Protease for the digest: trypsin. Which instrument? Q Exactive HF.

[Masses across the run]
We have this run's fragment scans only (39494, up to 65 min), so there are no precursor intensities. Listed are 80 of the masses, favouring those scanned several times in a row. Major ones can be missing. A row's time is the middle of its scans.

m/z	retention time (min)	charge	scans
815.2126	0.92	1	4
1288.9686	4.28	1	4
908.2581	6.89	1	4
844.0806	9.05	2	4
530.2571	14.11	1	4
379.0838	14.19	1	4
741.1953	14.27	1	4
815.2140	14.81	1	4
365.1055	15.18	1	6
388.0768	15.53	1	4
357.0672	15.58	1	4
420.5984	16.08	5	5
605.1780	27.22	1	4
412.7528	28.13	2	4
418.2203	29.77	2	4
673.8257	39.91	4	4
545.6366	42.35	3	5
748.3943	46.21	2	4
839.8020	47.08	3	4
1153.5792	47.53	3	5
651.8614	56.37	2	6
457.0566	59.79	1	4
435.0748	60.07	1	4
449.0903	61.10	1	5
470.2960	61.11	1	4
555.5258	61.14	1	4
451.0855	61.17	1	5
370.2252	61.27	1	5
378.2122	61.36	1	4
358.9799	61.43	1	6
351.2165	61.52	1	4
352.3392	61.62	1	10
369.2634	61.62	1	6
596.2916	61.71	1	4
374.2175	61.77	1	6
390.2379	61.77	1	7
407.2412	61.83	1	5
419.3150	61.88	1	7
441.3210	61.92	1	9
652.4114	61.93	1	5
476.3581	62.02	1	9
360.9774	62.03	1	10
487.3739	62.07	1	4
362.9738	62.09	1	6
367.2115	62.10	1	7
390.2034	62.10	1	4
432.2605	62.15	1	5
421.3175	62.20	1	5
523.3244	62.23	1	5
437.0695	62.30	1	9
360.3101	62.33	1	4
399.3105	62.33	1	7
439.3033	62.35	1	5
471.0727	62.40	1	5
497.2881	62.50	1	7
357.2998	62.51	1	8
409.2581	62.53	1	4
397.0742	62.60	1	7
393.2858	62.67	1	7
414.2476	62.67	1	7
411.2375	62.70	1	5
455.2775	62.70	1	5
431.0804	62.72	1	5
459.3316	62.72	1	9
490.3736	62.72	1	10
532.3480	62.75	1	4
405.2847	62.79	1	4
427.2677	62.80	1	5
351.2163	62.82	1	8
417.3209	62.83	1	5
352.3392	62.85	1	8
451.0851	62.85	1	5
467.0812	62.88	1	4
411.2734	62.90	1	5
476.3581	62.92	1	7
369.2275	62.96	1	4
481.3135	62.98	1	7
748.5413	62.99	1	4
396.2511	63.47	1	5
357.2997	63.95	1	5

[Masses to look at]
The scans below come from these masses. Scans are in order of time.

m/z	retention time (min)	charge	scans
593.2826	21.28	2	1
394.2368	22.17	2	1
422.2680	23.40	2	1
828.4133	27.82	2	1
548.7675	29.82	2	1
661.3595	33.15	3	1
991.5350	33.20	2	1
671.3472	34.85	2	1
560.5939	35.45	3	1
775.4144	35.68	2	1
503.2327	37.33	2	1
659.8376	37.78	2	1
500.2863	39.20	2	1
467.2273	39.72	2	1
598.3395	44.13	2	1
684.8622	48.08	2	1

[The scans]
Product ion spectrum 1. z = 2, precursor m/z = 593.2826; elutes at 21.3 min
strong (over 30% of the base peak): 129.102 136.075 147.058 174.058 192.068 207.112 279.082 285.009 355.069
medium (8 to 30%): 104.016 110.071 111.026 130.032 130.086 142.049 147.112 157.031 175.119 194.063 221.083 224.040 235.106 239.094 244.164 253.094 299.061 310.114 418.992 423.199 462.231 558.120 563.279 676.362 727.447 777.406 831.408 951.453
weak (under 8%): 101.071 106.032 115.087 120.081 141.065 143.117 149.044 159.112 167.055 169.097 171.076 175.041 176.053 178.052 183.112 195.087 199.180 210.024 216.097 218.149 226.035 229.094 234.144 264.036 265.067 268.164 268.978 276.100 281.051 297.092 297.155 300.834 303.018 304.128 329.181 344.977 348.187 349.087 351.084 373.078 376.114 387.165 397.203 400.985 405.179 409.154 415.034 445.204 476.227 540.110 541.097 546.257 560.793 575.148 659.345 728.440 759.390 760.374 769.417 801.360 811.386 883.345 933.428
Ion assignments: 147.112 (y1 +K) | 234.144 (y2 +S) | 348.187 (y3 +N) | 462.231 (y4 +N) | 563.279 (y5 +T) | 676.362 (y6 +L) | 777.406 (y7 +T) | 951.453 (y8 +C[+71.0371]) | 476.227 (y8++) | 235.106 (b2 +AY) | 409.154 (b3 +C[+71.0371]) | 129.102 (y1-H2O) | 130.086 (y1-NH3) | 445.204 (y4-NH3) | 546.257 (y5-NH3) | 659.345 (y6-NH3) | 759.390 (y7-H2O) | 760.374 (y7-NH3) | 933.428 (y8-H2O) | 207.112 (a2) | 329.181 (LTN internal) | 136.075 (imm Y)
Candidate peptides:
1. AYC[+71.0371]TLTNNSK: 90%

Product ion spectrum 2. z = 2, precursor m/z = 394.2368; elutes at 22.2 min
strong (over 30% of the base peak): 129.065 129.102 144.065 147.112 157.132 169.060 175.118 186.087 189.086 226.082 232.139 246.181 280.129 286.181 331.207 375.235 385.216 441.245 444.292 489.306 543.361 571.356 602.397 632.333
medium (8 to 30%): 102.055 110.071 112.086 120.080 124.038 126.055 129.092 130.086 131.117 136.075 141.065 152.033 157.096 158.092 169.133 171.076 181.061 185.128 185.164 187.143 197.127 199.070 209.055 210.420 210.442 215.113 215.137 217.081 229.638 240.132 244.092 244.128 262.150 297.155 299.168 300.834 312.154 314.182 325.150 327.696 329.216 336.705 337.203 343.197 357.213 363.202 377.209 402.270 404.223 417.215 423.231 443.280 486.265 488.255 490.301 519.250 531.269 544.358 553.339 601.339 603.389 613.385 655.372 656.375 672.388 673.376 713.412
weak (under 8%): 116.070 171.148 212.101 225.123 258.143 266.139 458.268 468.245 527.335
Ion assignments: 147.112 (y1 +K) | 246.181 (y2 +V) | 402.270 (y4 +GV) | 489.306 (y5 +S) | 186.087 (b2 +GQ) | 299.168 (b3 +L) | 129.102 (y1-H2O) | 130.086 (y1-NH3) | 713.412 (y7-NH3) | 357.213 (y7-NH3++) | 169.060 (b2-NH3) | 158.092 (a2)
Candidate peptides:
1. GQLSGVVK: 70%

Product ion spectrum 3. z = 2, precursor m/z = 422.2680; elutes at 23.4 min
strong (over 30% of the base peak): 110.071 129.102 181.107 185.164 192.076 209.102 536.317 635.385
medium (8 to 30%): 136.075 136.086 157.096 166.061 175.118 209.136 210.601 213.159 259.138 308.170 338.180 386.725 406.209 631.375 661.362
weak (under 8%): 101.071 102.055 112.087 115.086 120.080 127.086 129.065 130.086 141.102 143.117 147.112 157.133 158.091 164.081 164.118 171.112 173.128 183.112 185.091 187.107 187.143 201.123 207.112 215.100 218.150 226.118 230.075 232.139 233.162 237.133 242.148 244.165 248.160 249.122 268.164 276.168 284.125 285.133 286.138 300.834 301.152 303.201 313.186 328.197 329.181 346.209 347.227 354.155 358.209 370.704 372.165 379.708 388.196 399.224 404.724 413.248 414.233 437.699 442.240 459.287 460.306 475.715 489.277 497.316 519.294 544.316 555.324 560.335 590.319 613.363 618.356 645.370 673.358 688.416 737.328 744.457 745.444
Ion assignments: 147.112 (y1 +K) | 218.150 (y2 +A) | 346.209 (y3 +Q) | 459.287 (y4 +L) | 560.335 (y5 +T) | 631.375 (y6 +A) | 744.457 (y7 +I) | 213.159 (b2 +VI) | 129.102 (y1-H2O) | 130.086 (y1-NH3) | 201.123 (y2-NH3) | 328.197 (y3-H2O) | 329.181 (y3-NH3) | 613.363 (y6-H2O) | 185.164 (a2) | 101.071 (imm Q)
Candidate peptides:
1. VIATLQAK: 90%

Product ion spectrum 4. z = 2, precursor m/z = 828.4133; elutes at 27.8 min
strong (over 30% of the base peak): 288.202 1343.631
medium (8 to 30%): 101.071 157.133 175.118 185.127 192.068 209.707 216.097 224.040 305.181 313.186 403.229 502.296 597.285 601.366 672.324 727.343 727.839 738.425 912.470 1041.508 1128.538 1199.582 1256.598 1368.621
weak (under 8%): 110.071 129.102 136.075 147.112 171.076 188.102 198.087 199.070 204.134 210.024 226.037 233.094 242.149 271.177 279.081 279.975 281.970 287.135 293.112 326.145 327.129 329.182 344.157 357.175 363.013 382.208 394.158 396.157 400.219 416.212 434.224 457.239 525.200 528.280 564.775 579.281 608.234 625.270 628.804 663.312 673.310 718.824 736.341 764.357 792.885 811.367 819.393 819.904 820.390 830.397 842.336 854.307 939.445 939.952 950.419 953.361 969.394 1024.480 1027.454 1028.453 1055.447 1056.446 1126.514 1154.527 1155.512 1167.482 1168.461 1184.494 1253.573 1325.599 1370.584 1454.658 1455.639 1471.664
Ion assignments: 175.118 (y1 +R) | 288.202 (y2 +L) | 403.229 (y3 +D) | 502.296 (y4 +V) | 601.366 (y5 +V) | 738.425 (y6 +H) | 912.470 (y7 +C[+71.0371]) | 1041.508 (y8 +E) | 1128.538 (y9 +S) | 564.775 (y9++) | 1199.582 (y10 +A) | 1256.598 (y11 +G) | 628.804 (y11++) | 1343.631 (y12 +S) | 672.324 (y12++) | 736.341 (y13++ +Q) | 792.885 (y14++ +L) | 185.127 (b2 +AL) | 313.186 (b3 +Q) | 400.219 (b4 +S) | 457.239 (b5 +G) | 528.280 (b6 +A) | 1055.447 (b10) | 1154.527 (b11 +V) | 1253.573 (b12 +V) | 1368.621 (b13 +D) | 271.177 (y2-NH3) | 1024.480 (y8-NH3) | 663.312 (y12-H2O++) | 1454.658 (y13-NH3) | 727.343 (y13-H2O++) | 727.839 (y13-NH3++) | 382.208 (b4-H2O) | 157.133 (a2) | 1027.454 (a10) | 819.393 (parent-H2O++) | 819.904 (parent-NH3++) | 188.102 (QS-CO internal) | 198.087 (QS-H2O internal) | 216.097 (QS internal) | 242.149 (LQ internal) | 329.182 (LQS internal) | 344.157 (QSGA internal) | 101.071 (imm Q) | 110.071 (imm H) | 1028.453 (a10 isotope)
Candidate peptides:
1. ALQSGASEC[+71.0371]HVVDLR: 90%

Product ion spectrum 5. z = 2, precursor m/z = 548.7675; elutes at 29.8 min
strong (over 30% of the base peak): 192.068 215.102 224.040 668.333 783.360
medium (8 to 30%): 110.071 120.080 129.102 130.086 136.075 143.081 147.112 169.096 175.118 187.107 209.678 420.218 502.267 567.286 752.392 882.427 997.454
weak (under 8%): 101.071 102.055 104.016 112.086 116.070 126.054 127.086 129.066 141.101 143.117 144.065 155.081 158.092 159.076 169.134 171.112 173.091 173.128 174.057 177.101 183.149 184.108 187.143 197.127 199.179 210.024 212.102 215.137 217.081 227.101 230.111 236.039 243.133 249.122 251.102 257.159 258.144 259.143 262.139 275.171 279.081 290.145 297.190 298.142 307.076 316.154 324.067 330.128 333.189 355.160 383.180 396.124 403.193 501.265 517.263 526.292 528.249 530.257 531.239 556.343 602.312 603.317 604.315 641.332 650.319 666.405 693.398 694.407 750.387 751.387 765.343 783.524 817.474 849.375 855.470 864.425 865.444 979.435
Ion assignments: 175.118 (y1 +R) | 333.189 (y3 +GT) | 420.218 (y4 +S) | 567.286 (y5 +F) | 668.333 (y6 +T) | 783.360 (y7 +D) | 882.427 (y8 +V) | 997.454 (y9 +D) | 215.102 (b2 +VD) | 158.092 (y1-NH3) | 403.193 (y4-NH3) | 650.319 (y6-H2O) | 765.343 (y7-H2O) | 383.180 (y7-H2O++) | 864.425 (y8-H2O) | 979.435 (y9-H2O) | 187.107 (a2) | 330.128 (DVD internal) | 112.086 (imm R-NH3) | 120.080 (imm F)
Candidate peptides:
1. VDVDTFSGTR: 99%

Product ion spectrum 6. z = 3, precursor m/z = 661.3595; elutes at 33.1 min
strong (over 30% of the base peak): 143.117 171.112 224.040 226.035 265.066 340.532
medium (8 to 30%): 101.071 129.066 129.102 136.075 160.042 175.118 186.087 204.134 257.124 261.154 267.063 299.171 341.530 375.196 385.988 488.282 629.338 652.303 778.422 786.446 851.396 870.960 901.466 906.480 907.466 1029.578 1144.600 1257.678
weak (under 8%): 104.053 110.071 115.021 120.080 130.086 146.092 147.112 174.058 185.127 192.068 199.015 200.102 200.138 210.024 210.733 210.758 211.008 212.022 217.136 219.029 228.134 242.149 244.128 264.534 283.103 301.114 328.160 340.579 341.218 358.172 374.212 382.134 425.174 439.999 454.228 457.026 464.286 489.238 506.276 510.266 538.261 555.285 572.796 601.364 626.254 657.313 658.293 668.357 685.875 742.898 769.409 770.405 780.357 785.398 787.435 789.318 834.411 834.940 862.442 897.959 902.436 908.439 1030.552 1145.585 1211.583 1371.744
Ion assignments: 147.112 (y1 +K) | 204.134 (y2 +G) | 261.154 (y3 +G) | 375.196 (y4 +N) | 488.282 (y5 +I) | 601.364 (y6 +I) | 786.446 (y8 +GQ) | 901.466 (y9 +D) | 1029.578 (y10 +K) | 1144.600 (y11 +D) | 572.796 (y11++) | 1257.678 (y12 +L) | 629.338 (y12++) | 685.875 (y13++ +L) | 742.898 (y14++ +N) | 778.422 (y15++ +A) | 870.960 (y17++ +GQ) | 906.480 (y18++ +A) | 171.112 (b2 +AV) | 242.149 (b3 +A) | 299.171 (b4 +G) | 129.102 (y1-H2O) | 130.086 (y1-NH3) | 244.128 (y3-NH3) | 358.172 (y4-NH3) | 769.409 (y8-NH3) | 506.276 (y10-H2O++) | 862.442 (y17-NH3++) | 897.959 (y18-NH3++) | 143.117 (a2) | 228.134 (VAG internal) | 257.124 (AGQ internal) | 301.114 (DGQ internal) | 328.160 (AGQA internal) | 341.218 (NLL internal) | 101.071 (imm Q)
Candidate peptides:
1. AVAGQANLLDKDGQIINGGK: 99%

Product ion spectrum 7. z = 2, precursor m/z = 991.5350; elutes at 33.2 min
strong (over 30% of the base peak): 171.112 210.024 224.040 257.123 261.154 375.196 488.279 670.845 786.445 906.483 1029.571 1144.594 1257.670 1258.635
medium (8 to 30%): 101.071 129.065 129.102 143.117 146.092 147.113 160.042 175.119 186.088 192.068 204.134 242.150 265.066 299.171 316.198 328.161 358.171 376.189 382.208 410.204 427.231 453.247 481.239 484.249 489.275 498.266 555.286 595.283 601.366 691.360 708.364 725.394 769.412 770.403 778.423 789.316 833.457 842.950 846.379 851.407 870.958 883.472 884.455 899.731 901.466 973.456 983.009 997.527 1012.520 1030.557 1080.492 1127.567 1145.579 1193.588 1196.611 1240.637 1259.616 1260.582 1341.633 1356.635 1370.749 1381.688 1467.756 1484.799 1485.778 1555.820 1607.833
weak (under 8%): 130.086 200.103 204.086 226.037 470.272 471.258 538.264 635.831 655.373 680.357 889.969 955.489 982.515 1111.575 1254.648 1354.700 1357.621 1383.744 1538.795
Same neutral mass as scan 6, in a different charge state and at about the same time. Shared peaks include that scan's y8, y9, y10, y11, y12, y15++, y17++ and y18++.
Ion assignments: 147.113 (y1 +K) | 204.134 (y2 +G) | 261.154 (y3 +G) | 375.196 (y4 +N) | 488.279 (y5 +I) | 601.366 (y6 +I) | 786.445 (y8 +GQ) | 901.466 (y9 +D) | 1029.571 (y10 +K) | 1144.594 (y11 +D) | 1257.670 (y12 +L) | 1370.749 (y13 +L) | 1484.799 (y14 +N) | 1555.820 (y15 +A) | 778.423 (y15++) | 870.958 (y17++ +GQ) | 906.483 (y18++ +A) | 171.112 (b2 +AV) | 242.150 (b3 +A) | 299.171 (b4 +G) | 427.231 (b5 +Q) | 498.266 (b6 +A) | 725.394 (b8 +NL) | 1196.611 (b12) | 1381.688 (b14 +GQ) | 691.360 (b14++) | 889.969 (b18++) | 129.102 (y1-H2O) | 130.086 (y1-NH3) | 358.171 (y4-NH3) | 471.258 (y5-NH3) | 769.412 (y8-NH3) | 883.472 (y9-H2O) | 884.455 (y9-NH3) | 1127.567 (y11-NH3) | 1240.637 (y12-NH3) | 1467.756 (y14-NH3) | 1538.795 (y15-NH3) | 833.457 (y16-H2O++) | 410.204 (b5-NH3) | 481.239 (b6-NH3) | 595.283 (b7-NH3) | 708.364 (b8-NH3) | 143.117 (a2) | 470.272 (a6) | 982.515 (parent-H2O++) | 983.009 (parent-NH3++) | 129.065 (AG internal) | 186.088 (GQ internal) | 200.103 (QA internal) | 257.123 (AGQ internal) | 328.161 (AGQA internal) | 101.071 (imm Q)
Candidate peptides:
1. AVAGQANLLDKDGQIINGGK: 99%

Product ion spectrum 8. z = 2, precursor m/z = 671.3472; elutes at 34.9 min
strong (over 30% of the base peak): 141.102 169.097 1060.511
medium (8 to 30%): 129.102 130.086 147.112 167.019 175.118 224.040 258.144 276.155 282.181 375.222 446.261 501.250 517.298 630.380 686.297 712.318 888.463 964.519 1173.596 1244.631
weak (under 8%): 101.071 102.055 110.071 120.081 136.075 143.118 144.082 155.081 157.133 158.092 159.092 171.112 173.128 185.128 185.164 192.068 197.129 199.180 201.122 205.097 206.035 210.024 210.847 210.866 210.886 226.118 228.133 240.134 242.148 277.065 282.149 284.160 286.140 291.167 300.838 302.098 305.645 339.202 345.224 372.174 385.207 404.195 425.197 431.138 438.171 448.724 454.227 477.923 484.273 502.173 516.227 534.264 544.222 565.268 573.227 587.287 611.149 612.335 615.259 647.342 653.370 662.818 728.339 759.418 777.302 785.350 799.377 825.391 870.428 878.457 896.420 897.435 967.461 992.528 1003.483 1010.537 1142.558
Ion assignments: 147.112 (y1 +K) | 276.155 (y2 +E) | 375.222 (y3 +V) | 446.261 (y4 +A) | 517.298 (y5 +A) | 630.380 (y6 +I) | 759.418 (y7 +E) | 888.463 (y8 +E) | 1003.483 (y9 +D) | 1060.511 (y10 +G) | 1173.596 (y11 +I) | 1244.631 (y12 +A) | 169.097 (b2 +PA) | 282.181 (b3 +I) | 339.202 (b4 +G) | 454.227 (b5 +D) | 712.318 (b7 +EE) | 825.391 (b8 +I) | 967.461 (b10 +AA) | 129.102 (y1-H2O) | 130.086 (y1-NH3) | 258.144 (y2-H2O) | 141.102 (a2) | 143.118 (IG-CO internal) | 157.133 (AI-CO internal) | 171.112 (IG internal) | 185.128 (AI internal) | 242.148 (AIG internal) | 286.140 (IGD internal) | 302.098 (GDE internal) | 372.174 (EEI internal) | 385.207 (EIAA internal) | 431.138 (GDEE internal) | 102.055 (imm E)
Candidate peptides:
1. PAIGDEEIAAVEK: 99%

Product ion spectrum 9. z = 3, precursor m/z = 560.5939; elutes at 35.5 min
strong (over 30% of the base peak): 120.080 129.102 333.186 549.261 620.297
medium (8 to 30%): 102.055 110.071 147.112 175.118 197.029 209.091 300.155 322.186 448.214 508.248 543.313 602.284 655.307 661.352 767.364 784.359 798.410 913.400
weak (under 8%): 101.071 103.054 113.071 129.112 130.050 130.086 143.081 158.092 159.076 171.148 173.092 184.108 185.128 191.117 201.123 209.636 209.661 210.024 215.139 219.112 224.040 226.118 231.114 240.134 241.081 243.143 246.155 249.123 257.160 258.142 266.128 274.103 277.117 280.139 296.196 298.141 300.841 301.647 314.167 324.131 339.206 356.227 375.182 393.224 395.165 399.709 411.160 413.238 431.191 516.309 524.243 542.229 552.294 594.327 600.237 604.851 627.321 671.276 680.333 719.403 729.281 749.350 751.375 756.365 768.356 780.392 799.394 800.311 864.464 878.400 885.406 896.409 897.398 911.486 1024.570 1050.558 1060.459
Ion assignments: 175.118 (y1 +R) | 246.155 (y2 +A) | 333.186 (y3 +S) | 448.214 (y4 +D) | 549.261 (y5 +T) | 620.297 (y6 +A) | 767.364 (y7 +F) | 896.409 (y8 +E) | 185.128 (b2 +IA) | 322.186 (b3 +H) | 393.224 (b4 +A) | 508.248 (b5 +D) | 784.359 (b7 +FE) | 913.400 (b8 +E) | 1060.459 (b9 +F) | 158.092 (y1-NH3) | 431.191 (y4-NH3) | 266.128 (y5-H2O++) | 602.284 (y6-H2O) | 301.647 (y6-H2O++) | 749.350 (y7-H2O) | 375.182 (y7-H2O++) | 878.400 (y8-H2O) | 671.276 (y12-NH3++) | 756.365 (a7) | 885.406 (a8) | 159.076 (SA internal) | 173.092 (AT internal) | 191.117 (FA-CO internal) | 219.112 (FA internal) | 249.123 (FE-CO internal) | 274.103 (DSA internal) | 277.117 (FE internal) | 280.139 (AHA internal) | 324.131 (HAD internal) | 395.165 (AHAD internal) | 102.055 (imm E) | 110.071 (imm H) | 120.080 (imm F) | 129.112 (imm R)
Candidate peptides:
1. IAHADFEEFATDSAR: 99%
Likely interfering peptide: NKLDALLIHSGELQK [z=3] - 147.112 (y1) | 243.143 (b2) | 356.227 (b3) | 661.352 (y6) | 798.410 (y7) | 911.486 (y8) | 1024.570 (y9)

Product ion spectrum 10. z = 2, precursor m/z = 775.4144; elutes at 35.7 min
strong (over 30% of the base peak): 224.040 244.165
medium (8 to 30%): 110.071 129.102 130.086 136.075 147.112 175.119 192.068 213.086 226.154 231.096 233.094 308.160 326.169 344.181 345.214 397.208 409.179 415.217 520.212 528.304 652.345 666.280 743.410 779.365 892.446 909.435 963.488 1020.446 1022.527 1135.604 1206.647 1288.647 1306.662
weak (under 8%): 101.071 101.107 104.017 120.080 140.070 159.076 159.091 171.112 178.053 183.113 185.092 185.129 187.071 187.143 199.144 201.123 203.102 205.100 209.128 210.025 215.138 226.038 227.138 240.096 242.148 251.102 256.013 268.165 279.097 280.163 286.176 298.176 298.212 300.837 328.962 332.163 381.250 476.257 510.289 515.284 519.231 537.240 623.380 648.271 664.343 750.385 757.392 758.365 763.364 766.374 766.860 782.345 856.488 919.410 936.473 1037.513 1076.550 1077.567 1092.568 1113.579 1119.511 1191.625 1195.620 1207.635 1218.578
Ion assignments: 147.112 (y1 +K) | 244.165 (y2 +P) | 515.284 (y5 +GVD) | 652.345 (y6 +H) | 909.435 (y8 +EQ) | 1022.527 (y9 +L) | 1135.604 (y10 +L) | 1206.647 (y11 +A) | 231.096 (b2 +ET) | 344.181 (b3 +L) | 415.217 (b4 +A) | 528.304 (b5 +L) | 1092.568 (b10) | 1191.625 (b11 +V) | 1306.662 (b12 +D) | 129.102 (y1-H2O) | 130.086 (y1-NH3) | 226.154 (y2-H2O) | 227.138 (y2-NH3) | 763.364 (y7-NH3) | 213.086 (b2-H2O) | 326.169 (b3-H2O) | 397.208 (b4-H2O) | 510.289 (b5-H2O) | 623.380 (b6-H2O) | 1288.647 (b12-H2O) | 203.102 (a2) | 268.165 (TLA-H2O internal) | 286.176 (TLA internal) | 298.212 (LAL internal) | 409.179 (HGVD internal) | 101.071 (imm Q) | 101.107 (imm K) | 110.071 (imm H)
Candidate peptides:
1. ETLALLEQHGVDPK: 99%

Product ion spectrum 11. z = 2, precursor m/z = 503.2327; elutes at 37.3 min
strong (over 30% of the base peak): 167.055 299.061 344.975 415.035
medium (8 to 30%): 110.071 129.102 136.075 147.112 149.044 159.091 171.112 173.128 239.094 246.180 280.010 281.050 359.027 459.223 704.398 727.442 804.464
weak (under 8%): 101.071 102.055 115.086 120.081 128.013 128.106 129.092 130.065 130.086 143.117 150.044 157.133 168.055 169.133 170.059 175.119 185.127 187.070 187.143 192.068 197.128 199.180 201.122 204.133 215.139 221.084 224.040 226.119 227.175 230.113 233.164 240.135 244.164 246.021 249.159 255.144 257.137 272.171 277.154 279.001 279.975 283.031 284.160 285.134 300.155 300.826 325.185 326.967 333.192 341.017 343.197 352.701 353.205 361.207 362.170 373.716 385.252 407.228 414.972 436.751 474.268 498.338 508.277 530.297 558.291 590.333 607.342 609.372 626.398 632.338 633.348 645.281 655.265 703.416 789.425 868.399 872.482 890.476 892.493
Ion assignments: 147.112 (y1 +K) | 333.192 (y2 +W) | 868.399 (y6) | 285.134 (b2 +HF) | 129.102 (y1-H2O) | 130.086 (y1-NH3) | 655.265 (b5-H2O) | 257.137 (a2) | 110.071 (imm H) | 120.081 (imm F) | 159.091 (imm W)
Candidate peptides:
1. HFDSWWK: 85%
Likely interfering peptide: LGEPVFDVK [z=2] - 171.112 (b2) | 246.180 (y2) | 300.155 (b3) | 361.207 (y3) | 508.277 (y4) | 607.342 (y5) | 704.398 (y6)

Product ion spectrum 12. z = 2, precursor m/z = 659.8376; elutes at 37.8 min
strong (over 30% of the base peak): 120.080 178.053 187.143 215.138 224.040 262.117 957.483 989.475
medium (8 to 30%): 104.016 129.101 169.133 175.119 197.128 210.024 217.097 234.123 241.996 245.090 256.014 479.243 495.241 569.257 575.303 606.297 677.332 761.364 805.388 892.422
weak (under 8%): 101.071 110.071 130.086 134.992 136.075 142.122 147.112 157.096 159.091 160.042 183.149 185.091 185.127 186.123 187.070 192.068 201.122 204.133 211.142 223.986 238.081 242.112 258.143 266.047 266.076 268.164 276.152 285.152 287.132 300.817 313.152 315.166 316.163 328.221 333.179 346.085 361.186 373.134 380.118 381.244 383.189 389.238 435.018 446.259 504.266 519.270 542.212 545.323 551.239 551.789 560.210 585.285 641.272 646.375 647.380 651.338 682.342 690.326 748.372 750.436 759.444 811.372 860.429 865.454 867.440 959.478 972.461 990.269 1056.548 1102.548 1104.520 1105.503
Ion assignments: 147.112 (y1 +K) | 204.133 (y2 +G) | 333.179 (y3 +E) | 446.259 (y4 +I) | 545.323 (y5 +V) | 646.375 (y6 +T) | 215.138 (b2 +LT) | 129.101 (y1-H2O) | 130.086 (y1-NH3) | 186.123 (y2-H2O) | 315.166 (y3-H2O) | 197.128 (b2-H2O) | 542.212 (b5-H2O) | 187.143 (a2)
Candidate peptides:
1. LTDDDLTVIEGK: 95%
Likely interfering peptide: FNVPVADADIEK [z=2] - 262.117 (b2) | 276.152 (y2) | 361.186 (b3) | 389.238 (y3) | 504.266 (y4) | 575.303 (y5) | 690.326 (y6) | 761.364 (y7) | 860.429 (y8) | 957.483 (y9) | 1056.548 (y10)

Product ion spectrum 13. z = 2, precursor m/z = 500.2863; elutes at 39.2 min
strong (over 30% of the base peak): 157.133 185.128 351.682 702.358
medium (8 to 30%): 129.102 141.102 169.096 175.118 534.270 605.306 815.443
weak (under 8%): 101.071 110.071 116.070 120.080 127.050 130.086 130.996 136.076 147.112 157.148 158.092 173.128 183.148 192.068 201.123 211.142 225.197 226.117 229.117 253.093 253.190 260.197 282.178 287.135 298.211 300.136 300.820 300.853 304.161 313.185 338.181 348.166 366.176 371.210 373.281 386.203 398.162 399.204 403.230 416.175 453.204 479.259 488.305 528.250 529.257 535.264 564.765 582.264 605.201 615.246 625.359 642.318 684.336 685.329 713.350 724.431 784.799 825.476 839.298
Ion assignments: 175.118 (y1 +R) | 304.161 (y2 +E) | 403.230 (y3 +V) | 534.270 (y4 +M) | 605.306 (y5 +A) | 702.358 (y6 +P) | 351.682 (y6++) | 815.443 (y7 +L) | 185.128 (b2 +AL) | 298.211 (b3 +L) | 158.092 (y1-NH3) | 287.135 (y2-NH3) | 386.203 (y3-NH3) | 685.329 (y6-NH3) | 157.133 (a2) | 141.102 (PA-CO internal) | 169.096 (PA internal) | 183.148 (LP-CO internal) | 201.123 (VE-CO internal) | 211.142 (LP internal) | 229.117 (VE internal) | 300.136 (PAM internal) | 399.204 (PAMV internal) | 528.250 (PAMVE internal)
Candidate peptides:
1. ALLPAMVER: 99%
Likely interfering peptide: GDKDIFTVHDILK [z=3] - 147.112 (y1) | 260.197 (y2) | 373.281 (y3) | 416.175 (b4) | 488.305 (y4) | 529.257 (b5) | 724.431 (y6) | 825.476 (y7)

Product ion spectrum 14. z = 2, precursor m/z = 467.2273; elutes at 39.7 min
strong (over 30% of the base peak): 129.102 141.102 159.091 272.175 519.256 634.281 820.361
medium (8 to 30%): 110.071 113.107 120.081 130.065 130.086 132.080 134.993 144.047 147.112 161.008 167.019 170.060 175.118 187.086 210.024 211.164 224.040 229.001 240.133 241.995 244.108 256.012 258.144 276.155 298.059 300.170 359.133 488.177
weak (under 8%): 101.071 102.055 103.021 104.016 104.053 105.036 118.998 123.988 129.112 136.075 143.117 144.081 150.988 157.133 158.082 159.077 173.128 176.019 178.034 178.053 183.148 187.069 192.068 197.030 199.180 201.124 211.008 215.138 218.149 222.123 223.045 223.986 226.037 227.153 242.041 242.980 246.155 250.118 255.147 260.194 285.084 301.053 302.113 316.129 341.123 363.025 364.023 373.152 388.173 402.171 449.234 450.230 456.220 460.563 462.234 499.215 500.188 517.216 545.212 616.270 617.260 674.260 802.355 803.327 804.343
Ion assignments: 147.112 (y1 +K) | 276.155 (y2 +E) | 462.234 (y3 +W) | 519.256 (y4 +G) | 634.281 (y5 +D) | 820.361 (y6 +W) | 300.170 (b2 +LW) | 129.102 (y1-H2O) | 130.086 (y1-NH3) | 258.144 (y2-H2O) | 616.270 (y5-H2O) | 617.260 (y5-NH3) | 802.355 (y6-H2O) | 803.327 (y6-NH3) | 402.171 (y6-NH3++) | 272.175 (a2) | 359.133 (WDG internal) | 373.152 (GWE internal) | 488.177 (DGWE internal) | 545.212 (WDGW internal) | 102.055 (imm E) | 159.091 (imm W)
Candidate peptides:
1. LWDGWEK: 99%

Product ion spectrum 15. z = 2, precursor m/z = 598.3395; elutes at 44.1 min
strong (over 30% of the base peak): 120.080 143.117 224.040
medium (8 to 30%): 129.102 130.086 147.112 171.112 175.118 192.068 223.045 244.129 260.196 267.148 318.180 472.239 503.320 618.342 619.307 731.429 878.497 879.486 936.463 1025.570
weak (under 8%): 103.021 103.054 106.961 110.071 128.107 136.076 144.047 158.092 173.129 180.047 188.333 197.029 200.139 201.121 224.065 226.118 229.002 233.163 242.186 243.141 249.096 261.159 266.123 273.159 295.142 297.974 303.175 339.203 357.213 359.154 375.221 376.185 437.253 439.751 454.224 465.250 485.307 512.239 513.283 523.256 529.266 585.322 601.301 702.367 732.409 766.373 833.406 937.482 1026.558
Ion assignments: 147.112 (y1 +K) | 260.196 (y2 +L) | 375.221 (y3 +D) | 503.320 (y4 +K) | 618.342 (y5 +D) | 731.429 (y6 +I) | 878.497 (y7 +F) | 439.751 (y7++) | 1025.570 (y8 +F) | 513.283 (y8++) | 171.112 (b2 +GL) | 318.180 (b3 +F) | 465.250 (b4 +F) | 129.102 (y1-H2O) | 130.086 (y1-NH3) | 242.186 (y2-H2O) | 357.213 (y3-H2O) | 485.307 (y4-H2O) | 143.117 (a2) | 437.253 (a4) | 233.163 (LF-CO internal) | 244.129 (DK internal) | 261.159 (LF internal) | 267.148 (FF-CO internal) | 295.142 (FF internal) | 359.154 (DKD internal) | 376.185 (FID internal) | 472.239 (IDKD internal) | 523.256 (FFID internal) | 120.080 (imm F)
Candidate peptides:
1. GLFFIDKDLK: 99%

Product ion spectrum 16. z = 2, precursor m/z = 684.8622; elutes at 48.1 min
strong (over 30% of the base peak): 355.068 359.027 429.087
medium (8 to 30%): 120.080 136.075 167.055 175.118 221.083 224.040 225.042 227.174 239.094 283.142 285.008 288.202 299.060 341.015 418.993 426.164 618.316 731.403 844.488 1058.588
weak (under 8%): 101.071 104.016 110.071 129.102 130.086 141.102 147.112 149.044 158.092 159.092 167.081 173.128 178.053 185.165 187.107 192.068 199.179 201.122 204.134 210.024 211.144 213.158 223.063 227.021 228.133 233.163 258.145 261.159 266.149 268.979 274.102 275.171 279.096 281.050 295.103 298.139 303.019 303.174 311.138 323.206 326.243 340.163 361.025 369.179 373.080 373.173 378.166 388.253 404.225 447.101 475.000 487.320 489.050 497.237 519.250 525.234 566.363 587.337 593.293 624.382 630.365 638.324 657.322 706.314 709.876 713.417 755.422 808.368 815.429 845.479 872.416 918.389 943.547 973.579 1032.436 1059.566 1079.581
Ion assignments: 175.118 (y1 +R) | 303.174 (y3 +AG) | 404.225 (y4 +T) | 519.250 (y5 +D) | 618.316 (y6 +V) | 731.403 (y7 +I) | 844.488 (y8 +L) | 943.547 (y9 +V) | 1058.588 (y10 +D) | 311.138 (b2 +FY) | 426.164 (b3 +D) | 525.234 (b4 +V) | 638.324 (b5 +L) | 158.092 (y1-NH3) | 283.142 (a2) | 497.237 (a4) | 326.243 (VLI internal) | 378.166 (YDV internal) | 120.080 (imm F) | 136.075 (imm Y)
Candidate peptides:
1. FYDVLIVDTAGR: 99%

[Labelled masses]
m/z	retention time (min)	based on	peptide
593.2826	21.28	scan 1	AYC[+71.0371]TLTNNSK
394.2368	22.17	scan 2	GQLSGVVK (uncertain)
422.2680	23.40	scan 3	VIATLQAK
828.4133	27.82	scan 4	ALQSGASEC[+71.0371]HVVDLR
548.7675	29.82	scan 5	VDVDTFSGTR
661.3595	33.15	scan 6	AVAGQANLLDKDGQIINGGK
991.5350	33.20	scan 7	AVAGQANLLDKDGQIINGGK
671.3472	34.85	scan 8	PAIGDEEIAAVEK
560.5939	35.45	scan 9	IAHADFEEFATDSAR
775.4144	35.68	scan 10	ETLALLEQHGVDPK
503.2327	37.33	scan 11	HFDSWWK
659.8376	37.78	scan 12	LTDDDLTVIEGK
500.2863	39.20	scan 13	ALLPAMVER
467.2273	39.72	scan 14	LWDGWEK
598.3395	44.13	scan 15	GLFFIDKDLK
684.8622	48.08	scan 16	FYDVLIVDTAGR